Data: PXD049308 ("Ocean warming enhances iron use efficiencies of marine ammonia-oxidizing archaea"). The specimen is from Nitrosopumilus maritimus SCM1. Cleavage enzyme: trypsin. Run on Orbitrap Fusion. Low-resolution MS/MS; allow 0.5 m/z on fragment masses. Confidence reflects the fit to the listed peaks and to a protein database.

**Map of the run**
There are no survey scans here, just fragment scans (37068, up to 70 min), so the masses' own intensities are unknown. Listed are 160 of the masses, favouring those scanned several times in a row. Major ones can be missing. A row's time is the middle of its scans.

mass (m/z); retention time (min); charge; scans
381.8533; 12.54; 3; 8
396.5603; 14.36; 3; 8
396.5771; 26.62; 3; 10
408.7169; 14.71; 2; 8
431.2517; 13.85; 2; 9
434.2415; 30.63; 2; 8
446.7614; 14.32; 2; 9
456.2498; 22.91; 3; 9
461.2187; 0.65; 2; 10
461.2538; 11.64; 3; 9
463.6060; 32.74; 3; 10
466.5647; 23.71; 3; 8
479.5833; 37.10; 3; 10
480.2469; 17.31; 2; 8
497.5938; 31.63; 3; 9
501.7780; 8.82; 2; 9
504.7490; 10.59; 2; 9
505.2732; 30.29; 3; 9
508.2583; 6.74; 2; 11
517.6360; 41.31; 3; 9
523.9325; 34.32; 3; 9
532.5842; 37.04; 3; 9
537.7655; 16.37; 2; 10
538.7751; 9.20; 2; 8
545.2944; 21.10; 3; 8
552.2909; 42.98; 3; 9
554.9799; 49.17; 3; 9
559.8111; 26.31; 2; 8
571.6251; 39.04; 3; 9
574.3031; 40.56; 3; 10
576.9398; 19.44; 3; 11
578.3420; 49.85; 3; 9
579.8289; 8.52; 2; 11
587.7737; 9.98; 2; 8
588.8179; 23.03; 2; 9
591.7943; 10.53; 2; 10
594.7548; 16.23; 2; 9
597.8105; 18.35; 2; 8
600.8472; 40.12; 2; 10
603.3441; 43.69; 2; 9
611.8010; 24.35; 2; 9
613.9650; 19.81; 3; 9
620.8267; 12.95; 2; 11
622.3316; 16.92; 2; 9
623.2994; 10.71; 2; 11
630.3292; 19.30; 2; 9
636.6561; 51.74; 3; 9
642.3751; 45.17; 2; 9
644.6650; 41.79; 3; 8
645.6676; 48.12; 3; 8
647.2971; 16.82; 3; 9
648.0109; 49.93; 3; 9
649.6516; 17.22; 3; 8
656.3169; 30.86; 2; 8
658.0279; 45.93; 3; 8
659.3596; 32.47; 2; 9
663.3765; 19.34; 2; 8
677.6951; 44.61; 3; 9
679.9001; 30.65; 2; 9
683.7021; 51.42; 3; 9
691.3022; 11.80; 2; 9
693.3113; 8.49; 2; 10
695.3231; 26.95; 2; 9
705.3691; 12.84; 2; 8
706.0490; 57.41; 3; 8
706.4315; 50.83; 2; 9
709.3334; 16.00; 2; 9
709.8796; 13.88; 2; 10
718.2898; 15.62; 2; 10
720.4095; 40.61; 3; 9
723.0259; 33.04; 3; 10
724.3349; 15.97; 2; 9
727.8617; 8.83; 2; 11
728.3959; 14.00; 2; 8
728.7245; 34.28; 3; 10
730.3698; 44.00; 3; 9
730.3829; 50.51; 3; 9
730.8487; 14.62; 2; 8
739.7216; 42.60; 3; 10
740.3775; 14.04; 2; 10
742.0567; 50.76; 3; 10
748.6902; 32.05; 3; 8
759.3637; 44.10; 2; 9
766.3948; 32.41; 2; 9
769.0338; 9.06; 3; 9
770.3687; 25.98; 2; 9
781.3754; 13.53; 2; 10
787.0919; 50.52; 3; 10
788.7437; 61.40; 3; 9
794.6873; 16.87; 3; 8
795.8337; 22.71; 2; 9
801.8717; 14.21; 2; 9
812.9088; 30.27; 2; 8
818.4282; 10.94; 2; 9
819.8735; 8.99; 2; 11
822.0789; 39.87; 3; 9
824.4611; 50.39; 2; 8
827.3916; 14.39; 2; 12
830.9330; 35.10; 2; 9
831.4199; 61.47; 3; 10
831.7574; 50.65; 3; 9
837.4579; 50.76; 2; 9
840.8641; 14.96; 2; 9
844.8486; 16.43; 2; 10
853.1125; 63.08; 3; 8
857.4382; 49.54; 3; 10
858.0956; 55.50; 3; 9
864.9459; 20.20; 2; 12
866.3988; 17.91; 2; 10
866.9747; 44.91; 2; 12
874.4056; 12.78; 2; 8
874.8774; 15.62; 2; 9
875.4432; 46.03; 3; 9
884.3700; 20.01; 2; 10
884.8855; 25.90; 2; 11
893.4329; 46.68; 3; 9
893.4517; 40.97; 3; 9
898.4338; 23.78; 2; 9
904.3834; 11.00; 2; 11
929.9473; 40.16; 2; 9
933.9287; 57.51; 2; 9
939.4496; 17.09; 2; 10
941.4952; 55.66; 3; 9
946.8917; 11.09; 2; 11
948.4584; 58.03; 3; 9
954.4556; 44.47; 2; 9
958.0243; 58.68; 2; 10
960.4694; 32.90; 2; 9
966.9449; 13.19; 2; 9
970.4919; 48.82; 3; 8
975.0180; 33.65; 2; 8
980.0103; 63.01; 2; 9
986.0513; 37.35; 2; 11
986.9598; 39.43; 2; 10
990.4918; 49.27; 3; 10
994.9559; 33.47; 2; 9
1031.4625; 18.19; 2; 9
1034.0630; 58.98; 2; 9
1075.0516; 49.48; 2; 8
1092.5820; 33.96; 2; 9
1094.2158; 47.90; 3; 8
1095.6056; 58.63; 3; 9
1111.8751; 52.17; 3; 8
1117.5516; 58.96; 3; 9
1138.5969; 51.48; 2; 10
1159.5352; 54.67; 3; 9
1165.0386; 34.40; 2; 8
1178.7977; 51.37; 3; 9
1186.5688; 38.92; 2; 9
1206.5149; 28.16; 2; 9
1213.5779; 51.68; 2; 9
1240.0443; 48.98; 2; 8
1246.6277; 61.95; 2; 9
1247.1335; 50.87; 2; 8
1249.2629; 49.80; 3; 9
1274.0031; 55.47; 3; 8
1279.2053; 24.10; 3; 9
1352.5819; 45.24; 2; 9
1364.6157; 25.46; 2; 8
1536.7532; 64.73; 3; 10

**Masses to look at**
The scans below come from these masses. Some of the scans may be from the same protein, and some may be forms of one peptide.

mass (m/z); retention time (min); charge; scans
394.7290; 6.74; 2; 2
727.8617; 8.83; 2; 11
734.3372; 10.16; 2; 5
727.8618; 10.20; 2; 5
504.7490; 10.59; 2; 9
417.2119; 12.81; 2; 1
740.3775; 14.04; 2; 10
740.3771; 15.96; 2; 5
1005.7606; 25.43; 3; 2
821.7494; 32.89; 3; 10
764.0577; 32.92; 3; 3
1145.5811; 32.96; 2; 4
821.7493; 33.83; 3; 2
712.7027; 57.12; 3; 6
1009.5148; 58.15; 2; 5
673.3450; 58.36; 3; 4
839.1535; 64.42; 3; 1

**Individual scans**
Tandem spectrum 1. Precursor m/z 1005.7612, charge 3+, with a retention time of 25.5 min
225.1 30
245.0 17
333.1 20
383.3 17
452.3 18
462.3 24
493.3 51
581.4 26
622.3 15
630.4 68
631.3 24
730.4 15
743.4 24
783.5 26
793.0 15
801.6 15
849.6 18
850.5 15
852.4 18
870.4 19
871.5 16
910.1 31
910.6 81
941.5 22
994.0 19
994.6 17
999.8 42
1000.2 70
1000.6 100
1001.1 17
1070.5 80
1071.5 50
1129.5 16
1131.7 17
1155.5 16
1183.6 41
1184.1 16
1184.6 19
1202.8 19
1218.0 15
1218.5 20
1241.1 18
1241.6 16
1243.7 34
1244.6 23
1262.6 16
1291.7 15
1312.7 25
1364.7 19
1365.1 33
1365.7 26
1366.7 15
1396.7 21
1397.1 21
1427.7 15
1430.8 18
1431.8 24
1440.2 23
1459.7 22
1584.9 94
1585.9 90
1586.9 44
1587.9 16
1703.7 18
Putative IDs:
1. HSNLESDSAEIEDESENEEQIHC(cam)WK - very high
Source protein: Zinc-ribbon domain-containing protein (Nmar_1188, A9A5S9)
Fragment assignments:
225.1 30 b(2)
245.0 17 ?
333.1 20 y(2)
383.3 17 ?
452.3 18 b(4)
462.3 24 ?
493.3 51 y(3)
581.4 26 b(5)
622.3 15 y(9)++
630.4 68 y(4)
631.3 24 y(4) iso1
730.4 15 y(11)++
743.4 24 y(5)
783.5 26 b(7)
793.0 15 ?
801.6 15 ?
849.6 18 ?
850.5 15 ?
852.4 18 y(13)++ or b(8)-H2O
870.4 19 b(8)
871.5 16 y(6)
910.1 31 ?
910.6 81 ?
941.5 22 b(9)
994.0 19 ?
994.6 17 ?
999.8 42 p-H2O+++
1000.2 70 ?
1000.6 100 y(7)
1001.1 17 ?
1070.5 80 b(10)
1071.5 50 b(10) iso1
1129.5 16 y(8)
1131.7 17 ?
1155.5 16 ?
1183.6 41 b(11)
1184.1 16 ?
1184.6 19 ?
1202.8 19 ?
1218.0 15 y(20)++
1218.5 20 ?
1241.1 18 ?
1241.6 16 ?
1243.7 34 y(9)
1244.6 23 y(9) iso1
1262.6 16 ?
1291.7 15 ?
1312.7 25 b(12)
1364.7 19 ?
1365.1 33 ?
1365.7 26 ?
1366.7 15 ?
1396.7 21 ?
1397.1 21 ?
1427.7 15 b(13)
1430.8 18 y(24)-H2O++
1431.8 24 ?
1440.2 23 ?
1459.7 22 y(11)
1584.9 94 ?
1585.9 90 ?
1586.9 44 ?
1587.9 16 ?
1703.7 18 y(13)

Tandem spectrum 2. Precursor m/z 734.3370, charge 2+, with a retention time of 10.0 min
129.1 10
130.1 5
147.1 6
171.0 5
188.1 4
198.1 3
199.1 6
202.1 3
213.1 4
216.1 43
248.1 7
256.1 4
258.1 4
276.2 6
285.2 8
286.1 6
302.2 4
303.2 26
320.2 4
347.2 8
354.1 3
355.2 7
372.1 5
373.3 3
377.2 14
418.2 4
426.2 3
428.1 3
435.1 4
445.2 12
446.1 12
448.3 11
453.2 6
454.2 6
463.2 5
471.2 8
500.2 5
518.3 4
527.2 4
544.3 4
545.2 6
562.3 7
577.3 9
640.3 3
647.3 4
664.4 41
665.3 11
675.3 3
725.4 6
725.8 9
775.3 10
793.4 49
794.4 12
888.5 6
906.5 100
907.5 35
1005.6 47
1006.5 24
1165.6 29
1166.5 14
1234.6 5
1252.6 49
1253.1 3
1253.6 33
Putative IDs:
1. TNSC(cam)VLESEATEK - very high
Source protein: Zinc-ribbon domain-containing protein (Nmar_1188, A9A5S9)
Fragment assignments:
129.1 10 y(1)-H2O
130.1 5 ?
147.1 6 y(1)
171.0 5 ?
188.1 4 a(2)
198.1 3 b(2)-H2O
199.1 6 b(2)-NH3
202.1 3 ?
213.1 4 ?
216.1 43 b(2)
248.1 7 ?
256.1 4 ?
258.1 4 y(2)-H2O
276.2 6 y(2)
285.2 8 b(3)-H2O
286.1 6 ?
302.2 4 ?
303.2 26 b(3)
320.2 4 ?
347.2 8 ?
354.1 3 ?
355.2 7 ?
372.1 5 ?
373.3 3 ?
377.2 14 y(3)
418.2 4 ?
426.2 3 ?
428.1 3 ?
435.1 4 a(4)
445.2 12 b(4)-H2O
446.1 12 b(4)-NH3
448.3 11 y(4)
453.2 6 ?
454.2 6 ?
463.2 5 b(4)
471.2 8 ?
500.2 5 ?
518.3 4 ?
527.2 4 ?
544.3 4 b(5)-H2O
545.2 6 b(5)-NH3
562.3 7 b(5)
577.3 9 y(5)
640.3 3 ?
647.3 4 ?
664.4 41 y(6)
665.3 11 y(6) iso1
675.3 3 b(6)
725.4 6 p-H2O++
725.8 9 ?
775.3 10 y(7)-H2O
793.4 49 y(7)
794.4 12 y(7) iso1
888.5 6 y(8)-H2O
906.5 100 y(8)
907.5 35 y(8) iso1
1005.6 47 y(9)
1006.5 24 y(9) iso1
1165.6 29 y(10)
1166.5 14 y(10) iso1
1234.6 5 y(11)-H2O
1252.6 49 y(11)
1253.1 3 ?
1253.6 33 ?

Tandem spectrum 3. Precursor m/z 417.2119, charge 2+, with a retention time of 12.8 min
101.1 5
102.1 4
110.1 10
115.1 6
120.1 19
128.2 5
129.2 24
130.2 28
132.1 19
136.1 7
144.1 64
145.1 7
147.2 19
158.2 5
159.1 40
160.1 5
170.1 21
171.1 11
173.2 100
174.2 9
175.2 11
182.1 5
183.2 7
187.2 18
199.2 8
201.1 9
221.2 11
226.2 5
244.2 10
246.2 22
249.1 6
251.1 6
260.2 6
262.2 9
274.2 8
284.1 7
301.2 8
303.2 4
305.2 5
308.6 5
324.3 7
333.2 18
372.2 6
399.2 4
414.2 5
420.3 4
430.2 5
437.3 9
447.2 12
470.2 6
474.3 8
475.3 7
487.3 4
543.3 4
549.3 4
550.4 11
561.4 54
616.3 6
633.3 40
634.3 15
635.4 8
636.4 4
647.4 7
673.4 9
Putative IDs:
1. SIWNADK - high
Source protein: Zinc-ribbon domain-containing protein (Nmar_1188, A9A5S9)
Fragment assignments:
101.1 5 ?
102.1 4 ?
110.1 10 ?
115.1 6 ?
120.1 19 ?
128.2 5 ?
129.2 24 y(1)-H2O
130.2 28 y(1)-NH3
132.1 19 ?
136.1 7 ?
144.1 64 ?
145.1 7 ?
147.2 19 y(1)
158.2 5 ?
159.1 40 Imm-W
160.1 5 ?
170.1 21 ?
171.1 11 ?
173.2 100 a(2)
174.2 9 ?
175.2 11 ?
182.1 5 ?
183.2 7 b(2)-H2O
187.2 18 ?
199.2 8 ?
201.1 9 b(2)
221.2 11 ?
226.2 5 ?
244.2 10 ?
246.2 22 ?
249.1 6 ?
251.1 6 ?
260.2 6 ?
262.2 9 y(2)
274.2 8 ?
284.1 7 ?
301.2 8 ?
303.2 4 ?
305.2 5 ?
308.6 5 ?
324.3 7 ?
333.2 18 y(3)
372.2 6 ?
399.2 4 ?
414.2 5 ?
420.3 4 ?
430.2 5 y(4)-NH3
437.3 9 ?
447.2 12 y(4)
470.2 6 ?
474.3 8 ?
475.3 7 ?
487.3 4 ?
543.3 4 ?
549.3 4 ?
550.4 11 ?
561.4 54 ?
616.3 6 y(5)-NH3
633.3 40 y(5)
634.3 15 y(5) iso1
635.4 8 ?
636.4 4 ?
647.4 7 ?
673.4 9 ?

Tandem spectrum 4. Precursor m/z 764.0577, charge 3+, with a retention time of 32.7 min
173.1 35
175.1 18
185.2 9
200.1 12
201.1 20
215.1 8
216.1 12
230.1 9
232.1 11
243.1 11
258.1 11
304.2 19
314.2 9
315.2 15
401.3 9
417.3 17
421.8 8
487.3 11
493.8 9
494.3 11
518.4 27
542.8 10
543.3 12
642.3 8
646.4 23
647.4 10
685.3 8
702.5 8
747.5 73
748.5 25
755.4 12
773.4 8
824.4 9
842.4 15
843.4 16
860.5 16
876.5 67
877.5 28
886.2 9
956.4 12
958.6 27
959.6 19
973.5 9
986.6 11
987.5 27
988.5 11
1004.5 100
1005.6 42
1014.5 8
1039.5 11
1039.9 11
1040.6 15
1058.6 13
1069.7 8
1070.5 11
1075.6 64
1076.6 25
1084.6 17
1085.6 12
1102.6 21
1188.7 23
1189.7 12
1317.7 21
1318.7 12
Putative IDs:
1. SLNTNTASAIELAQETQTIER - very high
Source protein: Phosphate transport regulator (Nmar_1038, A9A3K2)
Fragment assignments:
173.1 35 a(2)
175.1 18 y(1)
185.2 9 ?
200.1 12 ?
201.1 20 b(2)
215.1 8 ?
216.1 12 ?
230.1 9 ?
232.1 11 ?
243.1 11 ?
258.1 11 ?
304.2 19 y(2)
314.2 9 ?
315.2 15 b(3)
401.3 9 ?
417.3 17 y(3)
421.8 8 ?
487.3 11 b(10)++
493.8 9 ?
494.3 11 ?
518.4 27 y(4)
542.8 10 b(11)-H2O++
543.3 12 ?
642.3 8 ?
646.4 23 y(5)
647.4 10 y(5) iso1
685.3 8 b(7)-NH3
702.5 8 b(7)
747.5 73 y(6)
748.5 25 y(6) iso1
755.4 12 ?
773.4 8 ?
824.4 9 ?
842.4 15 b(9)-H2O
843.4 16 b(9)-NH3
860.5 16 b(9)
876.5 67 y(7)
877.5 28 y(7) iso1
886.2 9 ?
956.4 12 ?
958.6 27 ?
959.6 19 ?
973.5 9 b(10)
986.6 11 y(8)-H2O
987.5 27 y(8)-NH3
988.5 11 ?
1004.5 100 y(8)
1005.6 42 y(8) iso1
1014.5 8 ?
1039.5 11 ?
1039.9 11 ?
1040.6 15 ?
1058.6 13 b(20)++ or y(9)-NH3
1069.7 8 ?
1070.5 11 ?
1075.6 64 y(9)
1076.6 25 y(9) iso1
1084.6 17 b(11)-H2O
1085.6 12 b(11)-H2O iso1
1102.6 21 b(11)
1188.7 23 y(10)
1189.7 12 y(10) iso1
1317.7 21 y(11)
1318.7 12 y(11) iso1

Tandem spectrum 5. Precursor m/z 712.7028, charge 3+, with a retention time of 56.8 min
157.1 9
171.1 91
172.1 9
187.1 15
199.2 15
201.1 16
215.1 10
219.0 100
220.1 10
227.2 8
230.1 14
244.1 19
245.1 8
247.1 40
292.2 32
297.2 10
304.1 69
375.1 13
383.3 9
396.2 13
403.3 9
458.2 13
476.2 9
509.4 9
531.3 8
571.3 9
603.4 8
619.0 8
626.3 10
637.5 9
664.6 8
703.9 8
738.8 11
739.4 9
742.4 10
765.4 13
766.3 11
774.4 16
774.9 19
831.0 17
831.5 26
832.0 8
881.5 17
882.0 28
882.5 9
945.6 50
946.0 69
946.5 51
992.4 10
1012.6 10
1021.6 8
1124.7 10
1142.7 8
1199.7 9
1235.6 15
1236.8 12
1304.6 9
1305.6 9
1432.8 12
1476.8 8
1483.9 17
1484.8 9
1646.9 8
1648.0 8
Putative IDs:
1. DMGATIAAGIVKEITEEYKP - very high
Source protein: Elongation factor 1-alpha (tuf, A9A3J8)
Fragment assignments:
157.1 9 ?
171.1 91 ?
172.1 9 ?
187.1 15 ?
199.2 15 ?
201.1 16 ?
215.1 10 ?
219.0 100 a(2)
220.1 10 ?
227.2 8 y(2)-NH3
230.1 14 ?
244.1 19 y(2)
245.1 8 ?
247.1 40 b(2)
292.2 32 ?
297.2 10 ?
304.1 69 b(3)
375.1 13 b(4)
383.3 9 ?
396.2 13 ?
403.3 9 ?
458.2 13 b(5)-H2O
476.2 9 b(5)
509.4 9 ?
531.3 8 ?
571.3 9 b(6)-H2O
603.4 8 ?
619.0 8 ?
626.3 10 ?
637.5 9 ?
664.6 8 ?
703.9 8 y(12)++
738.8 11 y(13)++
739.4 9 ?
742.4 10 ?
765.4 13 y(14)-H2O++
766.3 11 y(6)
774.4 16 ?
774.9 19 y(14)++
831.0 17 y(15)++
831.5 26 ?
832.0 8 ?
881.5 17 y(16)++
882.0 28 ?
882.5 9 ?
945.6 50 ?
946.0 69 y(18)++
946.5 51 b(18)++
992.4 10 ?
1012.6 10 ?
1021.6 8 ?
1124.7 10 ?
1142.7 8 ?
1199.7 9 ?
1235.6 15 y(10)
1236.8 12 y(10) iso1
1304.6 9 ?
1305.6 9 ?
1432.8 12 ?
1476.8 8 y(13)
1483.9 17 ?
1484.8 9 ?
1646.9 8 ?
1648.0 8 ?

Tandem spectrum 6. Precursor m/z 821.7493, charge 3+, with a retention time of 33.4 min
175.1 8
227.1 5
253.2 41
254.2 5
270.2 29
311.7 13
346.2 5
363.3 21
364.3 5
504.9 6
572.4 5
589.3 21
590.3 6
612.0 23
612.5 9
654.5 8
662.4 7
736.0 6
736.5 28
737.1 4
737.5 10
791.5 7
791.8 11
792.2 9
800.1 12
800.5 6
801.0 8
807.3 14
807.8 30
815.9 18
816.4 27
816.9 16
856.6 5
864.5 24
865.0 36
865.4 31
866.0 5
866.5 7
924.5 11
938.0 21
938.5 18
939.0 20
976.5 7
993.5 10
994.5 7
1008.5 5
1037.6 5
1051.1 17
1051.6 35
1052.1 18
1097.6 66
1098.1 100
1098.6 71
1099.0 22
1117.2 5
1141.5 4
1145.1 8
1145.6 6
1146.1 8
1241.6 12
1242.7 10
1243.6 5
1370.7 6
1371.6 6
Putative IDs:
1. IRPVRPTC(cam)IETFQEFPEMGR - very high
Source protein: Elongation factor 1-alpha (tuf, A9A3J8)
Fragment assignments:
175.1 8 y(1)
227.1 5 ?
253.2 41 b(2)-NH3
254.2 5 ?
270.2 29 b(2)
311.7 13 b(5)++
346.2 5 y(3)-NH3
363.3 21 y(3)
364.3 5 y(3) iso1
504.9 6 ?
572.4 5 ?
589.3 21 y(5)
590.3 6 y(5) iso1
612.0 23 b(10)++
612.5 9 ?
654.5 8 ?
662.4 7 b(11)++
736.0 6 b(12)++
736.5 28 y(6)
737.1 4 ?
737.5 10 ?
791.5 7 ?
791.8 11 ?
792.2 9 ?
800.1 12 b(13)++
800.5 6 ?
801.0 8 ?
807.3 14 ?
807.8 30 ?
815.9 18 p-H2O+++
816.4 27 ?
816.9 16 ?
856.6 5 ?
864.5 24 b(14)++
865.0 36 ?
865.4 31 y(7)
866.0 5 ?
866.5 7 ?
924.5 11 ?
938.0 21 b(15)++
938.5 18 ?
939.0 20 ?
976.5 7 y(8)-NH3
993.5 10 y(8)
994.5 7 y(8) iso1
1008.5 5 ?
1037.6 5 ?
1051.1 17 b(17)++
1051.6 35 ?
1052.1 18 ?
1097.6 66 y(18)++
1098.1 100 ?
1098.6 71 ?
1099.0 22 ?
1117.2 5 ?
1141.5 4 ?
1145.1 8 b(19)++
1145.6 6 ?
1146.1 8 ?
1241.6 12 y(10)
1242.7 10 y(10) iso1
1243.6 5 ?
1370.7 6 y(11)
1371.6 6 y(11) iso1

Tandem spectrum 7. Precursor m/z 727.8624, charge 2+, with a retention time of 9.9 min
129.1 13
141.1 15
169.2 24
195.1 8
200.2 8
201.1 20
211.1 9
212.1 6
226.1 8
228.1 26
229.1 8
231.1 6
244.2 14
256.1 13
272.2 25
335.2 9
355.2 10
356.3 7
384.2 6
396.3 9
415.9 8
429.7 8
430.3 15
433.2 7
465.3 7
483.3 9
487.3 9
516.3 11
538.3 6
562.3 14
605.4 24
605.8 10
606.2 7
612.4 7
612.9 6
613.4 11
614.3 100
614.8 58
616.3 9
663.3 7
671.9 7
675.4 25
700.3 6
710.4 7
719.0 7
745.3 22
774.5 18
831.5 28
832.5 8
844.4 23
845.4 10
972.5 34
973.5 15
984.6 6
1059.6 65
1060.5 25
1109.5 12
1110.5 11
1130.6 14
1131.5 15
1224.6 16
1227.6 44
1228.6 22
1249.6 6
Putative IDs:
1. INPASGAVEEENPK - very high
Source protein: Elongation factor 1-alpha (tuf, A9A3J8)
Fragment assignments:
129.1 13 y(1)-H2O
141.1 15 ?
169.2 24 ?
195.1 8 ?
200.2 8 a(2)
201.1 20 ?
211.1 9 b(2)-NH3
212.1 6 ?
226.1 8 y(2)-H2O
228.1 26 b(2)
229.1 8 ?
231.1 6 ?
244.2 14 y(2)
256.1 13 ?
272.2 25 ?
335.2 9 ?
355.2 10 ?
356.3 7 ?
384.2 6 ?
396.3 9 b(4)
415.9 8 ?
429.7 8 ?
430.3 15 ?
433.2 7 ?
465.3 7 b(5)-H2O
483.3 9 b(5)
487.3 9 y(4)
516.3 11 ?
538.3 6 ?
562.3 14 ?
605.4 24 y(12)-H2O++
605.8 10 ?
606.2 7 ?
612.4 7 ?
612.9 6 ?
613.4 11 ?
614.3 100 y(12)++
614.8 58 ?
616.3 9 y(5)
663.3 7 ?
671.9 7 ?
675.4 25 ?
700.3 6 ?
710.4 7 b(8)
719.0 7 p-H2O++
745.3 22 y(6)
774.5 18 ?
831.5 28 ?
832.5 8 ?
844.4 23 y(7)
845.4 10 y(7) iso1
972.5 34 y(9)
973.5 15 y(9) iso1
984.6 6 ?
1059.6 65 y(10)
1060.5 25 y(10) iso1
1109.5 12 ?
1110.5 11 ?
1130.6 14 y(11)
1131.5 15 ?
1224.6 16 ?
1227.6 44 y(12)
1228.6 22 y(12) iso1
1249.6 6 ?

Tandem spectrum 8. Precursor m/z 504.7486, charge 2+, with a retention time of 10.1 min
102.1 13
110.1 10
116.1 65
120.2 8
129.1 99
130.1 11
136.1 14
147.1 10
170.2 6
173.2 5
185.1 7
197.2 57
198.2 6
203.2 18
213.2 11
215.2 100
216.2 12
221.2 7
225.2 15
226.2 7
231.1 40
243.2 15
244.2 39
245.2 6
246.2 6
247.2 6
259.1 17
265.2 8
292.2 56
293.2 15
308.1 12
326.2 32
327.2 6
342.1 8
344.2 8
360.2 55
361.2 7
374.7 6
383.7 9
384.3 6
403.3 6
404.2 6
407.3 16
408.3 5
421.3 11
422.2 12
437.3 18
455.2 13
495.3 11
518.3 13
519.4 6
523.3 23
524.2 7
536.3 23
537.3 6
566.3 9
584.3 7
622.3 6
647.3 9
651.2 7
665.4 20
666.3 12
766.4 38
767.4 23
Putative IDs:
1. EITEEYKP - very high
Source protein: Elongation factor 1-alpha (tuf, A9A3J8)
Fragment assignments:
102.1 13 a(1)
110.1 10 ?
116.1 65 y(1)
120.2 8 ?
129.1 99 ?
130.1 11 ?
136.1 14 Imm-Y
147.1 10 ?
170.2 6 ?
173.2 5 ?
185.1 7 ?
197.2 57 ?
198.2 6 ?
203.2 18 ?
213.2 11 ?
215.2 100 a(2)
216.2 12 ?
221.2 7 ?
225.2 15 b(2)-H2O
226.2 7 ?
231.1 40 ?
243.2 15 b(2)
244.2 39 y(2)
245.2 6 ?
246.2 6 ?
247.2 6 ?
259.1 17 ?
265.2 8 ?
292.2 56 ?
293.2 15 ?
308.1 12 ?
326.2 32 b(3)-H2O
327.2 6 ?
342.1 8 ?
344.2 8 b(3)
360.2 55 ?
361.2 7 ?
374.7 6 ?
383.7 9 y(6)++
384.3 6 ?
403.3 6 ?
404.2 6 ?
407.3 16 y(3)
408.3 5 y(3) iso1
421.3 11 ?
422.2 12 ?
437.3 18 ?
455.2 13 b(4)-H2O
495.3 11 ?
518.3 13 y(4)-H2O
519.4 6 ?
523.3 23 ?
524.2 7 ?
536.3 23 y(4)
537.3 6 y(4) iso1
566.3 9 ?
584.3 7 b(5)-H2O
622.3 6 ?
647.3 9 y(5)-H2O
651.2 7 ?
665.4 20 y(5)
666.3 12 ?
766.4 38 y(6)
767.4 23 y(6) iso1

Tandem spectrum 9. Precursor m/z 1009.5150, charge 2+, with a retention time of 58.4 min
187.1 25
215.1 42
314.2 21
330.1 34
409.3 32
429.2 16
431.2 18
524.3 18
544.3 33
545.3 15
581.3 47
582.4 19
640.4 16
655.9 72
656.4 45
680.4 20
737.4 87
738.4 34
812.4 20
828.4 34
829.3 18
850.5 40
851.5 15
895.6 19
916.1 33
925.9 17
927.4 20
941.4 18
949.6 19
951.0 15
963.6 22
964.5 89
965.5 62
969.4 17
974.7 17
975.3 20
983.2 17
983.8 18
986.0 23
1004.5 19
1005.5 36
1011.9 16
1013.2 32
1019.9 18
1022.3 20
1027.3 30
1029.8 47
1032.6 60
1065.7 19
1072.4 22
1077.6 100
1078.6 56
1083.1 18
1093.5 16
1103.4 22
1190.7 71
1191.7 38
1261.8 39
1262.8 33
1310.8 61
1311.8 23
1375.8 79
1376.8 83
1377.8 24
Putative IDs:
1. DVVDDVNALLNLGVGDAYR - very high
Source protein: Zinc-ribbon domain-containing protein (Nmar_1188, A9A5S9)
Fragment assignments:
187.1 25 a(2)
215.1 42 b(2)
314.2 21 b(3)
330.1 34 ?
409.3 32 y(3)
429.2 16 b(4)
431.2 18 ?
524.3 18 y(4)
544.3 33 b(5)
545.3 15 b(5) iso1
581.3 47 y(5)
582.4 19 y(5) iso1
640.4 16 ?
655.9 72 ?
656.4 45 ?
680.4 20 y(6)
737.4 87 y(7)
738.4 34 y(7) iso1
812.4 20 ?
828.4 34 b(8)
829.3 18 b(8) iso1
850.5 40 y(8)
851.5 15 y(8) iso1
895.6 19 ?
916.1 33 ?
925.9 17 ?
927.4 20 ?
941.4 18 b(9)
949.6 19 ?
951.0 15 ?
963.6 22 ?
964.5 89 y(9)
965.5 62 y(9) iso1
969.4 17 ?
974.7 17 ?
975.3 20 ?
983.2 17 ?
983.8 18 ?
986.0 23 ?
1004.5 19 ?
1005.5 36 ?
1011.9 16 ?
1013.2 32 ?
1019.9 18 ?
1022.3 20 ?
1027.3 30 ?
1029.8 47 ?
1032.6 60 ?
1065.7 19 ?
1072.4 22 ?
1077.6 100 y(10)
1078.6 56 y(10) iso1
1083.1 18 ?
1093.5 16 ?
1103.4 22 ?
1190.7 71 y(11)
1191.7 38 y(11) iso1
1261.8 39 y(12)
1262.8 33 y(12) iso1
1310.8 61 ?
1311.8 23 ?
1375.8 79 y(13)
1376.8 83 y(13) iso1
1377.8 24 ?

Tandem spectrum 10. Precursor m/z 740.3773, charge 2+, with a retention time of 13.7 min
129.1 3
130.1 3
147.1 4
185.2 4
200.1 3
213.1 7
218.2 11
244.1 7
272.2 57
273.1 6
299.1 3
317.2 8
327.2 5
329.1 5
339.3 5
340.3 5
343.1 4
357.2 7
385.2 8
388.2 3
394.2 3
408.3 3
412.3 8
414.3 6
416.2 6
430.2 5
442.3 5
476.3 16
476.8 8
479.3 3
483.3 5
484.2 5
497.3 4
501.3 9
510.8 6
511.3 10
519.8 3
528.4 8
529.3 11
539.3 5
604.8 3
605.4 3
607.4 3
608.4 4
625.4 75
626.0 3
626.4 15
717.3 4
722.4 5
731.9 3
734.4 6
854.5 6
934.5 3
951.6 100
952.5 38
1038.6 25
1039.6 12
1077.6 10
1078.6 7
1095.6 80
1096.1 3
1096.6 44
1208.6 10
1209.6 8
Putative IDs:
1. GDVLGSPDNPPNVAK - very high
Source protein: Elongation factor 1-alpha (tuf, A9A3J8)
Fragment assignments:
129.1 3 y(1)-H2O
130.1 3 ?
147.1 4 y(1)
185.2 4 ?
200.1 3 y(2)-H2O
213.1 7 ?
218.2 11 y(2)
244.1 7 a(3)
272.2 57 b(3)
273.1 6 ?
299.1 3 ?
317.2 8 y(3)
327.2 5 ?
329.1 5 ?
339.3 5 ?
340.3 5 ?
343.1 4 ?
357.2 7 a(4)
385.2 8 b(4)
388.2 3 ?
394.2 3 ?
408.3 3 ?
412.3 8 ?
414.3 6 ?
416.2 6 ?
430.2 5 ?
442.3 5 b(5)
476.3 16 y(9)++
476.8 8 ?
479.3 3 ?
483.3 5 ?
484.2 5 ?
497.3 4 ?
501.3 9 a(6)
510.8 6 ?
511.3 10 b(6)-H2O or y(5)-NH3
519.8 3 ?
528.4 8 y(5)
529.3 11 b(6)
539.3 5 ?
604.8 3 y(12)++
605.4 3 ?
607.4 3 y(6)-H2O
608.4 4 ?
625.4 75 y(6)
626.0 3 ?
626.4 15 ?
717.3 4 ?
722.4 5 y(7)-NH3
731.9 3 ?
734.4 6 ?
854.5 6 y(8)
934.5 3 ?
951.6 100 y(9)
952.5 38 ?
1038.6 25 y(10)
1039.6 12 y(10) iso1
1077.6 10 y(11)-H2O
1078.6 7 ?
1095.6 80 y(11)
1096.1 3 ?
1096.6 44 ?
1208.6 10 y(12)
1209.6 8 y(12) iso1

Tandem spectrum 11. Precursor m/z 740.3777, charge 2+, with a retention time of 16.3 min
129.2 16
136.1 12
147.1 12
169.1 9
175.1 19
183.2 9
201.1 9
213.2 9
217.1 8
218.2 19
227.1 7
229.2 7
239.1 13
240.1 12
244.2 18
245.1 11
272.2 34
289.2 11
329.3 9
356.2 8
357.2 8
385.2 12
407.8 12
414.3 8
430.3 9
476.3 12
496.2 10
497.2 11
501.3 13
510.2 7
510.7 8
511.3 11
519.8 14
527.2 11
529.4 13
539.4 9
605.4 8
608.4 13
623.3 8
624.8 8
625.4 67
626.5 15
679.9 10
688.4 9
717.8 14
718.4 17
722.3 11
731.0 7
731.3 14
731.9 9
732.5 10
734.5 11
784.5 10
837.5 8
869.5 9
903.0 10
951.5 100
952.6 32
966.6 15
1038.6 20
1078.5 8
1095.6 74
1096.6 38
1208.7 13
The same precursor as scan 10, but 3 min later. Recurring here: scan 10's y(1), y(2), y(6), y(9), y(9)++, y(10), y(11) and y(12).
Putative IDs:
1. GDVLGSPDNPPNVAK - very high
Source protein: Elongation factor 1-alpha (tuf, A9A3J8)
Fragment assignments:
129.2 16 y(1)-H2O
136.1 12 ?
147.1 12 y(1)
169.1 9 ?
175.1 19 ?
183.2 9 ?
201.1 9 ?
213.2 9 ?
217.1 8 ?
218.2 19 y(2)
227.1 7 ?
229.2 7 ?
239.1 13 ?
240.1 12 ?
244.2 18 a(3)
245.1 11 ?
272.2 34 b(3)
289.2 11 ?
329.3 9 ?
356.2 8 ?
357.2 8 a(4)
385.2 12 b(4)
407.8 12 ?
414.3 8 ?
430.3 9 ?
476.3 12 y(9)++
496.2 10 ?
497.2 11 ?
501.3 13 a(6)
510.2 7 ?
510.7 8 ?
511.3 11 b(6)-H2O
519.8 14 y(10)++
527.2 11 ?
529.4 13 b(6)
539.4 9 ?
605.4 8 ?
608.4 13 b(7)-H2O or y(6)-NH3
623.3 8 ?
624.8 8 ?
625.4 67 y(6)
626.5 15 y(6) iso1
679.9 10 ?
688.4 9 ?
717.8 14 ?
718.4 17 ?
722.3 11 ?
731.0 7 ?
731.3 14 p-H2O++
731.9 9 ?
732.5 10 ?
734.5 11 ?
784.5 10 ?
837.5 8 ?
869.5 9 ?
903.0 10 ?
951.5 100 y(9)
952.6 32 ?
966.6 15 ?
1038.6 20 y(10)
1078.5 8 y(11)-NH3
1095.6 74 y(11)
1096.6 38 y(11) iso1
1208.7 13 y(12)

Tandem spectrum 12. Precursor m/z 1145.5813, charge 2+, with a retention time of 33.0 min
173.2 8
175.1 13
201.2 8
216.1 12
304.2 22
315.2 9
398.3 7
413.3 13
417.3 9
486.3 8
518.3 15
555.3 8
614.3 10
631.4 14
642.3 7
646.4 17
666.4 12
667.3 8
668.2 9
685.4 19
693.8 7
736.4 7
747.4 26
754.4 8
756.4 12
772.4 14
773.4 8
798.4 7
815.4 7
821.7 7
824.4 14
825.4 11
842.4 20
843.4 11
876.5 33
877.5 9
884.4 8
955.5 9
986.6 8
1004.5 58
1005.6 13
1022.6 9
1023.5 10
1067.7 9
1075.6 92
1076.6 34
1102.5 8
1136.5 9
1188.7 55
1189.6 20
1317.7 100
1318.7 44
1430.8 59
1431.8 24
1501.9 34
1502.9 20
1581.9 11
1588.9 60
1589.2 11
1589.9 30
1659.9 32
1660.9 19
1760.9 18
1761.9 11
Same neutral mass as scan 4, at another charge and at about the same time. Recurring here: scan 4's y(4), y(5), y(6), y(7), y(8), y(9), y(10) and y(11).
Putative IDs:
1. SLNTNTASAIELAQETQTIER - very high
Source protein: Phosphate transport regulator (Nmar_1038, A9A3K2)
Fragment assignments:
173.2 8 a(2)
175.1 13 y(1)
201.2 8 b(2)
216.1 12 ?
304.2 22 y(2)
315.2 9 b(3)
398.3 7 b(4)-H2O
413.3 13 ?
417.3 9 y(3)
486.3 8 ?
518.3 15 y(4)
555.3 8 ?
614.3 10 b(6)-NH3
631.4 14 b(6)
642.3 7 ?
646.4 17 y(5)
666.4 12 ?
667.3 8 ?
668.2 9 ?
685.4 19 b(7)-NH3
693.8 7 ?
736.4 7 ?
747.4 26 y(6)
754.4 8 ?
756.4 12 ?
772.4 14 b(8)-NH3
773.4 8 b(8)-NH3 iso1
798.4 7 ?
815.4 7 ?
821.7 7 y(15)-H2O++
824.4 14 ?
825.4 11 ?
842.4 20 b(9)-H2O
843.4 11 ?
876.5 33 y(7)
877.5 9 y(7) iso1
884.4 8 ?
955.5 9 b(10)-H2O
986.6 8 y(8)-H2O
1004.5 58 y(8)
1005.6 13 y(8) iso1
1022.6 9 ?
1023.5 10 ?
1067.7 9 ?
1075.6 92 y(9)
1076.6 34 y(9) iso1
1102.5 8 b(11)
1136.5 9 p-H2O++
1188.7 55 y(10)
1189.6 20 y(10) iso1
1317.7 100 y(11)
1318.7 44 y(11) iso1
1430.8 59 y(12)
1431.8 24 y(12) iso1
1501.9 34 y(13)
1502.9 20 y(13) iso1
1581.9 11 ?
1588.9 60 y(14)
1589.2 11 ?
1589.9 30 ?
1659.9 32 y(15)
1660.9 19 y(15) iso1
1760.9 18 y(16)
1761.9 11 y(16) iso1

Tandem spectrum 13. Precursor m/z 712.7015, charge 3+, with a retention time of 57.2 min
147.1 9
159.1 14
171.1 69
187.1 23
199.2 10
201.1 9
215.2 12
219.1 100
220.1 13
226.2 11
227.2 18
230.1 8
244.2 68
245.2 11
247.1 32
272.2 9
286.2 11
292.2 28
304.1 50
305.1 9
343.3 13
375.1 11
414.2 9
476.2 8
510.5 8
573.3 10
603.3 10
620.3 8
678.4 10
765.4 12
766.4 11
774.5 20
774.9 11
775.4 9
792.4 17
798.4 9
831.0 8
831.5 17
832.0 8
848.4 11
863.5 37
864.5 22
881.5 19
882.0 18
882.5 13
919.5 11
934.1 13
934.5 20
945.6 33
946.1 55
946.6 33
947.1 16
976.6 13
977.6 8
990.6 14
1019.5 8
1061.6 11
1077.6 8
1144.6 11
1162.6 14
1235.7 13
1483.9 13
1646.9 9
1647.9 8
The same precursor as scan 5 and at about the same time. Recurring here: that scan's b(5), b(18)++, y(2), y(10), y(14)++, y(15)++, y(16)++ and y(18)++.
Putative IDs:
1. DMGATIAAGIVKEITEEYKP - high
Source protein: Elongation factor 1-alpha (tuf, A9A3J8)
Fragment assignments:
147.1 9 ?
159.1 14 ?
171.1 69 ?
187.1 23 ?
199.2 10 ?
201.1 9 ?
215.2 12 ?
219.1 100 a(2)
220.1 13 ?
226.2 11 y(2)-H2O
227.2 18 y(2)-NH3
230.1 8 ?
244.2 68 y(2)
245.2 11 ?
247.1 32 b(2)
272.2 9 ?
286.2 11 b(3)-H2O
292.2 28 ?
304.1 50 b(3)
305.1 9 ?
343.3 13 ?
375.1 11 b(4)
414.2 9 ?
476.2 8 b(5)
510.5 8 ?
573.3 10 ?
603.3 10 ?
620.3 8 b(13)-H2O++
678.4 10 ?
765.4 12 ?
766.4 11 ?
774.5 20 y(14)++
774.9 11 ?
775.4 9 ?
792.4 17 ?
798.4 9 ?
831.0 8 y(15)++
831.5 17 ?
832.0 8 ?
848.4 11 ?
863.5 37 ?
864.5 22 ?
881.5 19 y(16)++
882.0 18 ?
882.5 13 ?
919.5 11 ?
934.1 13 ?
934.5 20 ?
945.6 33 y(18)++
946.1 55 ?
946.6 33 b(18)++
947.1 16 ?
976.6 13 ?
977.6 8 ?
990.6 14 y(8)-H2O
1019.5 8 ?
1061.6 11 ?
1077.6 8 ?
1144.6 11 ?
1162.6 14 ?
1235.7 13 y(10)
1483.9 13 ?
1646.9 9 ?
1647.9 8 ?

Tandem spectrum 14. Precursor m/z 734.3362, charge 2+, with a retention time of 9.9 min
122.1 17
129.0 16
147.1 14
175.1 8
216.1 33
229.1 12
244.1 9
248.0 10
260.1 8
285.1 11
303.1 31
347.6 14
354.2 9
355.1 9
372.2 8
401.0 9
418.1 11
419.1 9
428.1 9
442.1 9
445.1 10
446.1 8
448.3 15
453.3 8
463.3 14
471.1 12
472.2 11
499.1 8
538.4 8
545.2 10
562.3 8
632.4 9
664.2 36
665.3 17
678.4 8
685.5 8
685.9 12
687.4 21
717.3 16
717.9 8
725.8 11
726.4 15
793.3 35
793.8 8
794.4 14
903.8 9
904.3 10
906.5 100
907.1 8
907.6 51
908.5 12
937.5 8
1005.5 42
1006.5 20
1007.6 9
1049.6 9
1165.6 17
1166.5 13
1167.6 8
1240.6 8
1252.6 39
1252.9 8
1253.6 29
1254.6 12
The same precursor as scan 2 and at about the same time. Shared peaks include that scan's y(1), y(4), y(6), y(7), y(8), y(9), y(10) and y(11).
Putative IDs:
1. TNSC(cam)VLESEATEK - very high
Source protein: Zinc-ribbon domain-containing protein (Nmar_1188, A9A5S9)
Fragment assignments:
122.1 17 ?
129.0 16 y(1)-H2O
147.1 14 y(1)
175.1 8 ?
216.1 33 b(2)
229.1 12 ?
244.1 9 ?
248.0 10 ?
260.1 8 ?
285.1 11 b(3)-H2O
303.1 31 b(3)
347.6 14 ?
354.2 9 ?
355.1 9 ?
372.2 8 ?
401.0 9 ?
418.1 11 ?
419.1 9 ?
428.1 9 ?
442.1 9 ?
445.1 10 b(4)-H2O
446.1 8 ?
448.3 15 y(4)
453.3 8 ?
463.3 14 b(4)
471.1 12 ?
472.2 11 ?
499.1 8 ?
538.4 8 ?
545.2 10 b(5)-NH3
562.3 8 b(5)
632.4 9 ?
664.2 36 y(6)
665.3 17 y(6) iso1
678.4 8 ?
685.5 8 ?
685.9 12 ?
687.4 21 ?
717.3 16 ?
717.9 8 ?
725.8 11 ?
726.4 15 ?
793.3 35 y(7)
793.8 8 ?
794.4 14 ?
903.8 9 ?
904.3 10 ?
906.5 100 y(8)
907.1 8 ?
907.6 51 ?
908.5 12 ?
937.5 8 ?
1005.5 42 y(9)
1006.5 20 y(9) iso1
1007.6 9 ?
1049.6 9 ?
1165.6 17 y(10)
1166.5 13 y(10) iso1
1167.6 8 ?
1240.6 8 ?
1252.6 39 y(11)
1252.9 8 ?
1253.6 29 ?
1254.6 12 ?

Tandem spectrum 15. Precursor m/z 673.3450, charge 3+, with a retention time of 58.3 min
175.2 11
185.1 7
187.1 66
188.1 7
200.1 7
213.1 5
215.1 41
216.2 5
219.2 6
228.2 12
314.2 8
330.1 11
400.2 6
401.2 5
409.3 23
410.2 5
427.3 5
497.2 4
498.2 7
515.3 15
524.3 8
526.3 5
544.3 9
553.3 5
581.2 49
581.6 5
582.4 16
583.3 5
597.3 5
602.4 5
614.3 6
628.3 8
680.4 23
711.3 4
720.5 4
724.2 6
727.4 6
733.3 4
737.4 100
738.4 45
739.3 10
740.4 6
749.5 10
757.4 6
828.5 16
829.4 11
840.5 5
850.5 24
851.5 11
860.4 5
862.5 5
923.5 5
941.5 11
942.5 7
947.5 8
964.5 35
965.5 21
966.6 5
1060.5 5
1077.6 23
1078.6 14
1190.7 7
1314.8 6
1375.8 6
The same neutral mass as scan 9, at another charge and at about the same time. Recurring here: that scan's y(5), y(6), y(7), y(8), y(9), y(10), y(11) and y(13).
Putative IDs:
1. DVVDDVNALLNLGVGDAYR - very high
Source protein: Zinc-ribbon domain-containing protein (Nmar_1188, A9A5S9)
Fragment assignments:
175.2 11 y(1)
185.1 7 ?
187.1 66 a(2)
188.1 7 ?
200.1 7 ?
213.1 5 ?
215.1 41 b(2)
216.2 5 ?
219.2 6 ?
228.2 12 ?
314.2 8 b(3)
330.1 11 ?
400.2 6 ?
401.2 5 ?
409.3 23 y(3)
410.2 5 y(3) iso1
427.3 5 ?
497.2 4 ?
498.2 7 ?
515.3 15 ?
524.3 8 y(4)
526.3 5 b(5)-H2O
544.3 9 b(5)
553.3 5 ?
581.2 49 y(5)
581.6 5 ?
582.4 16 ?
583.3 5 ?
597.3 5 ?
602.4 5 ?
614.3 6 ?
628.3 8 ?
680.4 23 y(6)
711.3 4 ?
720.5 4 y(7)-NH3
724.2 6 ?
727.4 6 ?
733.3 4 ?
737.4 100 y(7)
738.4 45 y(7) iso1
739.3 10 ?
740.4 6 ?
749.5 10 ?
757.4 6 b(7)
828.5 16 b(8)
829.4 11 b(8) iso1
840.5 5 ?
850.5 24 y(8)
851.5 11 y(8) iso1
860.4 5 ?
862.5 5 ?
923.5 5 b(9)-H2O
941.5 11 b(9)
942.5 7 b(9) iso1
947.5 8 y(9)-NH3
964.5 35 y(9)
965.5 21 y(9) iso1
966.6 5 ?
1060.5 5 ?
1077.6 23 y(10)
1078.6 14 y(10) iso1
1190.7 7 y(11)
1314.8 6 ?
1375.8 6 y(13)

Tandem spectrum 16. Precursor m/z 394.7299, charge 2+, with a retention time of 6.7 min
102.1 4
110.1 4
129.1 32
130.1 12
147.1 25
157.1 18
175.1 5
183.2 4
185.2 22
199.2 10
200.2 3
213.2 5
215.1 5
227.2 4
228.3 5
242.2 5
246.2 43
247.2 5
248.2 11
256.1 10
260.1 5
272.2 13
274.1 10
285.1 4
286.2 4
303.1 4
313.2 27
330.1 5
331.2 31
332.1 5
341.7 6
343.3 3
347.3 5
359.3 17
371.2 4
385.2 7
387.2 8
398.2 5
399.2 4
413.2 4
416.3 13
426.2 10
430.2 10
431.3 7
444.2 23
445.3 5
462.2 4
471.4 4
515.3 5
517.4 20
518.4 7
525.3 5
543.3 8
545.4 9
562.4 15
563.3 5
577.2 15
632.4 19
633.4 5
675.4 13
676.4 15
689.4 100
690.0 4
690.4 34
Putative IDs:
1. VGDSAIVK - very high
Source protein: Elongation factor 1-alpha (tuf, A9A3J8)
Fragment assignments:
102.1 4 ?
110.1 4 ?
129.1 32 a(2)
130.1 12 ?
147.1 25 y(1)
157.1 18 b(2)
175.1 5 ?
183.2 4 ?
185.2 22 ?
199.2 10 ?
200.2 3 ?
213.2 5 ?
215.1 5 ?
227.2 4 ?
228.3 5 y(2)-H2O
242.2 5 ?
246.2 43 y(2)
247.2 5 ?
248.2 11 ?
256.1 10 ?
260.1 5 ?
272.2 13 b(3)
274.1 10 ?
285.1 4 ?
286.2 4 ?
303.1 4 ?
313.2 27 ?
330.1 5 ?
331.2 31 a(4)
332.1 5 ?
341.7 6 ?
343.3 3 ?
347.3 5 ?
359.3 17 y(3) or b(4)
371.2 4 ?
385.2 7 ?
387.2 8 ?
398.2 5 ?
399.2 4 ?
413.2 4 ?
416.3 13 ?
426.2 10 ?
430.2 10 b(5)
431.3 7 ?
444.2 23 ?
445.3 5 ?
462.2 4 ?
471.4 4 ?
515.3 5 a(6)
517.4 20 y(5)
518.4 7 y(5) iso1
525.3 5 b(6)-H2O
543.3 8 b(6)
545.4 9 ?
562.4 15 ?
563.3 5 ?
577.2 15 ?
632.4 19 y(6)
633.4 5 y(6) iso1
675.4 13 ?
676.4 15 ?
689.4 100 y(7)
690.0 4 ?
690.4 34 ?

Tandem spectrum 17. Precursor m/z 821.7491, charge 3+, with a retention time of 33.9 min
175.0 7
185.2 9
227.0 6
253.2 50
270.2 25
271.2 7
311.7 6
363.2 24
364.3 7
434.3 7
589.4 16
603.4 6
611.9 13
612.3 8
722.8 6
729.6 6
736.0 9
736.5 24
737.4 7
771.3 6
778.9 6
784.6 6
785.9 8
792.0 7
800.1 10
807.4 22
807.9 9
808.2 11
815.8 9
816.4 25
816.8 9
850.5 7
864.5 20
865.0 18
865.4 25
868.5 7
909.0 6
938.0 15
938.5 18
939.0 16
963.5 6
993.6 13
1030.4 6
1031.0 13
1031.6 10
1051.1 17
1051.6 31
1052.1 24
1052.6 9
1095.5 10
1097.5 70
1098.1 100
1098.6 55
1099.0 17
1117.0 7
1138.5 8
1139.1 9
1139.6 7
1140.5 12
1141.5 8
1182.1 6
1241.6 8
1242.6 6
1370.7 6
Same precursor as scan 6 and at about the same time. Recurring here: scan 6's y(3), y(5), y(6), y(7), y(8), y(10), y(11) and y(18)++.
Putative IDs:
1. IRPVRPTC(cam)IETFQEFPEMGR - very high
Source protein: Elongation factor 1-alpha (tuf, A9A3J8)
Fragment assignments:
175.0 7 y(1)
185.2 9 ?
227.0 6 ?
253.2 50 b(2)-NH3
270.2 25 b(2)
271.2 7 ?
311.7 6 b(5)++
363.2 24 y(3)
364.3 7 y(3) iso1
434.3 7 ?
589.4 16 y(5)
603.4 6 ?
611.9 13 b(10)++
612.3 8 ?
722.8 6 ?
729.6 6 ?
736.0 9 b(12)++
736.5 24 y(6)
737.4 7 y(6) iso1
771.3 6 ?
778.9 6 ?
784.6 6 ?
785.9 8 ?
792.0 7 ?
800.1 10 b(13)++
807.4 22 ?
807.9 9 ?
808.2 11 ?
815.8 9 p-H2O+++
816.4 25 ?
816.8 9 ?
850.5 7 ?
864.5 20 ?
865.0 18 ?
865.4 25 y(7)
868.5 7 ?
909.0 6 ?
938.0 15 b(15)++
938.5 18 ?
939.0 16 ?
963.5 6 b(8)-NH3
993.6 13 y(8)
1030.4 6 ?
1031.0 13 ?
1031.6 10 ?
1051.1 17 b(17)++
1051.6 31 ?
1052.1 24 ?
1052.6 9 ?
1095.5 10 ?
1097.5 70 y(18)++
1098.1 100 ?
1098.6 55 ?
1099.0 17 ?
1117.0 7 ?
1138.5 8 ?
1139.1 9 ?
1139.6 7 ?
1140.5 12 y(9)
1141.5 8 y(9) iso1
1182.1 6 ?
1241.6 8 y(10)
1242.6 6 y(10) iso1
1370.7 6 y(11)

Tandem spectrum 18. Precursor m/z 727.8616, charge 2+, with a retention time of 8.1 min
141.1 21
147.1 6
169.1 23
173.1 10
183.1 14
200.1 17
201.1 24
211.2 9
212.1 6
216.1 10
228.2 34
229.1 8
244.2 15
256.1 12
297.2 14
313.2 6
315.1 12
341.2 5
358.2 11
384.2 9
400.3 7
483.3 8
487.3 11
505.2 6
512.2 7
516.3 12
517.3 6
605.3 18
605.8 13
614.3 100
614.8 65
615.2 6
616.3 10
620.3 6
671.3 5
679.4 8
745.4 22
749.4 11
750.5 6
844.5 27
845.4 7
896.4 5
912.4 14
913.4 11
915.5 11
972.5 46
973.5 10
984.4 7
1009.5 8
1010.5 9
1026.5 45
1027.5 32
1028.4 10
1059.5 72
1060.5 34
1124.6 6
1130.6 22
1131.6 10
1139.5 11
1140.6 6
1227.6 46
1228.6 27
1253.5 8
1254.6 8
Same precursor as scan 7, but 2 min earlier. Shared peaks include scan 7's y(5), y(6), y(7), y(9), y(10), y(11), y(12) and y(12)++.
Putative IDs:
1. INPASGAVEEENPK - very high
Source protein: Elongation factor 1-alpha (tuf, A9A3J8)
Fragment assignments:
141.1 21 ?
147.1 6 y(1)
169.1 23 ?
173.1 10 ?
183.1 14 ?
200.1 17 a(2)
201.1 24 ?
211.2 9 b(2)-NH3
212.1 6 ?
216.1 10 ?
228.2 34 b(2)
229.1 8 ?
244.2 15 y(2)
256.1 12 ?
297.2 14 a(3)
313.2 6 ?
315.1 12 ?
341.2 5 y(3)-NH3
358.2 11 y(3)
384.2 9 ?
400.3 7 ?
483.3 8 b(5)
487.3 11 y(4)
505.2 6 ?
512.2 7 a(6)
516.3 12 ?
517.3 6 ?
605.3 18 y(12)-H2O++
605.8 13 ?
614.3 100 y(12)++
614.8 65 ?
615.2 6 ?
616.3 10 y(5)
620.3 6 ?
671.3 5 y(13)++
679.4 8 ?
745.4 22 y(6)
749.4 11 ?
750.5 6 ?
844.5 27 y(7)
845.4 7 y(7) iso1
896.4 5 ?
912.4 14 ?
913.4 11 ?
915.5 11 y(8)
972.5 46 y(9)
973.5 10 y(9) iso1
984.4 7 ?
1009.5 8 ?
1010.5 9 ?
1026.5 45 ?
1027.5 32 ?
1028.4 10 ?
1059.5 72 y(10)
1060.5 34 y(10) iso1
1124.6 6 ?
1130.6 22 y(11)
1131.6 10 y(11) iso1
1139.5 11 ?
1140.6 6 ?
1227.6 46 y(12)
1228.6 27 y(12) iso1
1253.5 8 ?
1254.6 8 ?

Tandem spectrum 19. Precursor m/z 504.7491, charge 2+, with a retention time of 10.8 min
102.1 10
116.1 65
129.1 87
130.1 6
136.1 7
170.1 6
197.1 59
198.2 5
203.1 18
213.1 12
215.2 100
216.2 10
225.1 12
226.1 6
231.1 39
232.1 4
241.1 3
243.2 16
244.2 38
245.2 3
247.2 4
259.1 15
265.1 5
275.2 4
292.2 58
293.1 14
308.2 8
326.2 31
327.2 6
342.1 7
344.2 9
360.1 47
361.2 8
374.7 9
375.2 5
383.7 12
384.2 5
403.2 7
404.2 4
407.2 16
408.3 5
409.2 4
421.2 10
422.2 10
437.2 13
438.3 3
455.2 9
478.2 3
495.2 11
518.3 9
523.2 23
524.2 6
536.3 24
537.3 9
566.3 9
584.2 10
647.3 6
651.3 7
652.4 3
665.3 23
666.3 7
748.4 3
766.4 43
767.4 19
Same precursor as scan 8. Shared peaks include scan 8's b(3), y(1), y(2), y(3), y(4), y(5), y(6) and y(6)++.
Putative IDs:
1. EITEEYKP - very high
Source protein: Elongation factor 1-alpha (tuf, A9A3J8)
Fragment assignments:
102.1 10 a(1)
116.1 65 y(1)
129.1 87 ?
130.1 6 ?
136.1 7 Imm-Y
170.1 6 ?
197.1 59 ?
198.2 5 ?
203.1 18 ?
213.1 12 ?
215.2 100 a(2)
216.2 10 ?
225.1 12 b(2)-H2O
226.1 6 ?
231.1 39 ?
232.1 4 ?
241.1 3 ?
243.2 16 b(2)
244.2 38 y(2)
245.2 3 ?
247.2 4 ?
259.1 15 ?
265.1 5 ?
275.2 4 ?
292.2 58 ?
293.1 14 ?
308.2 8 ?
326.2 31 b(3)-H2O
327.2 6 ?
342.1 7 ?
344.2 9 b(3)
360.1 47 ?
361.2 8 ?
374.7 9 ?
375.2 5 ?
383.7 12 y(6)++
384.2 5 ?
403.2 7 ?
404.2 4 ?
407.2 16 y(3)
408.3 5 y(3) iso1
409.2 4 ?
421.2 10 ?
422.2 10 ?
437.2 13 ?
438.3 3 ?
455.2 9 b(4)-H2O
478.2 3 ?
495.2 11 ?
518.3 9 y(4)-H2O
523.2 23 ?
524.2 6 ?
536.3 24 y(4)
537.3 9 y(4) iso1
566.3 9 ?
584.2 10 b(5)-H2O
647.3 6 y(5)-H2O
651.3 7 ?
652.4 3 ?
665.3 23 y(5)
666.3 7 y(5) iso1
748.4 3 y(6)-H2O
766.4 43 y(6)
767.4 19 y(6) iso1

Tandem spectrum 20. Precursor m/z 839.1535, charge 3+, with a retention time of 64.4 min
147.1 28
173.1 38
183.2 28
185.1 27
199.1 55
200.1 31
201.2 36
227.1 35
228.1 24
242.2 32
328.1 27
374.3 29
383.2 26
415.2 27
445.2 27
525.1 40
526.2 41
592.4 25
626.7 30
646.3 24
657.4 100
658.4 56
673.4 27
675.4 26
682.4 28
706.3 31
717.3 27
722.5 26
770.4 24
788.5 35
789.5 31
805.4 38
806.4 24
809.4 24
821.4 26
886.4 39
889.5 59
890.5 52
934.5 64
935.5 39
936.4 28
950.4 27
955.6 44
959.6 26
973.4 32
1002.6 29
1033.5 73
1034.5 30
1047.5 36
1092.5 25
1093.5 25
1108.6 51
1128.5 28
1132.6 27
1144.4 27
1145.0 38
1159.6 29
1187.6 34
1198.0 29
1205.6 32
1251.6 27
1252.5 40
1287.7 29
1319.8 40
Putative IDs:
1. KPLMAYVTSTLIQLANIPSVNIK via the M+1 peak - high
Source protein: DNA/RNA-binding protein Alba (albA, A9A323)
Fragment assignments:
147.1 28 y(1)
173.1 38 ?
183.2 28 ?
185.1 27 ?
199.1 55 ?
200.1 31 ?
201.2 36 ?
227.1 35 ?
228.1 24 ?
242.2 32 y(2)-H2O
328.1 27 ?
374.3 29 y(3)
383.2 26 ?
415.2 27 ?
445.2 27 ?
525.1 40 ?
526.2 41 ?
592.4 25 ?
626.7 30 ?
646.3 24 ?
657.4 100 y(6)
658.4 56 y(6) iso1
673.4 27 ?
675.4 26 ?
682.4 28 ?
706.3 31 ?
717.3 27 ?
722.5 26 ?
770.4 24 y(7)
788.5 35 ?
789.5 31 ?
805.4 38 ?
806.4 24 ?
809.4 24 ?
821.4 26 ?
886.4 39 ?
889.5 59 ?
890.5 52 ?
934.5 64 ?
935.5 39 ?
936.4 28 ?
950.4 27 ?
955.6 44 y(9)
959.6 26 ?
973.4 32 ?
1002.6 29 ?
1033.5 73 ?
1034.5 30 ?
1047.5 36 ?
1092.5 25 b(10)
1093.5 25 ?
1108.6 51 ?
1128.5 28 b(21)++
1132.6 27 ?
1144.4 27 ?
1145.0 38 y(21)++
1159.6 29 ?
1187.6 34 ?
1198.0 29 ?
1205.6 32 b(11)
1251.6 27 ?
1252.5 40 ?
1287.7 29 ?
1319.8 40 ?

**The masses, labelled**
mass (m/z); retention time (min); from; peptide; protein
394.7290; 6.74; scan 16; VGDSAIVK; tuf
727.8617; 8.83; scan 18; INPASGAVEEENPK; tuf
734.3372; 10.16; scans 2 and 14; TNSC(cam)VLESEATEK; Zinc-ribbon domain-containing protein (A9A5S9)
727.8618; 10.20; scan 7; INPASGAVEEENPK; tuf
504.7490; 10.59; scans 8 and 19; EITEEYKP; tuf
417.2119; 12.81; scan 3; SIWNADK; Zinc-ribbon domain-containing protein (A9A5S9)
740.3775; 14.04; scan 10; GDVLGSPDNPPNVAK; tuf
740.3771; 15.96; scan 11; GDVLGSPDNPPNVAK; tuf
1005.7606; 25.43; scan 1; HSNLESDSAEIEDESENEEQIHC(cam)WK; Zinc-ribbon domain-containing protein (A9A5S9)
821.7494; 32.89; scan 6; IRPVRPTC(cam)IETFQEFPEMGR; tuf
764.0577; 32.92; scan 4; SLNTNTASAIELAQETQTIER; Phosphate transport regulator (A9A3K2)
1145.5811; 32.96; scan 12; SLNTNTASAIELAQETQTIER; Phosphate transport regulator (A9A3K2)
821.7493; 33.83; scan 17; IRPVRPTC(cam)IETFQEFPEMGR; tuf
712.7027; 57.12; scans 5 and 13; DMGATIAAGIVKEITEEYKP; tuf
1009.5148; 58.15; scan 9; DVVDDVNALLNLGVGDAYR; Zinc-ribbon domain-containing protein (A9A5S9)
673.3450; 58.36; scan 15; DVVDDVNALLNLGVGDAYR; Zinc-ribbon domain-containing protein (A9A5S9)
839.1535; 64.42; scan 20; KPLMAYVTSTLIQLANIPSVNIK via the M+1 peak; albA

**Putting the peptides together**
- Scans 1, 2, 3, 9, 14 and 15: 4 peptides of Zinc-ribbon domain-containing protein (Nmar_1188, A9A5S9). These scans cover residues 5-23, 36-42, 56-80 and 196-208 of its 265 residues.
- Scans 5, 6, 7, 8, 10, 11, 13, 16, 17, 18 and 19: 6 peptides of Elongation factor 1-alpha (tuf, A9A3J8). These scans cover residues 309-323, 364-377, 381-408 and 413-432 of its 432 residues.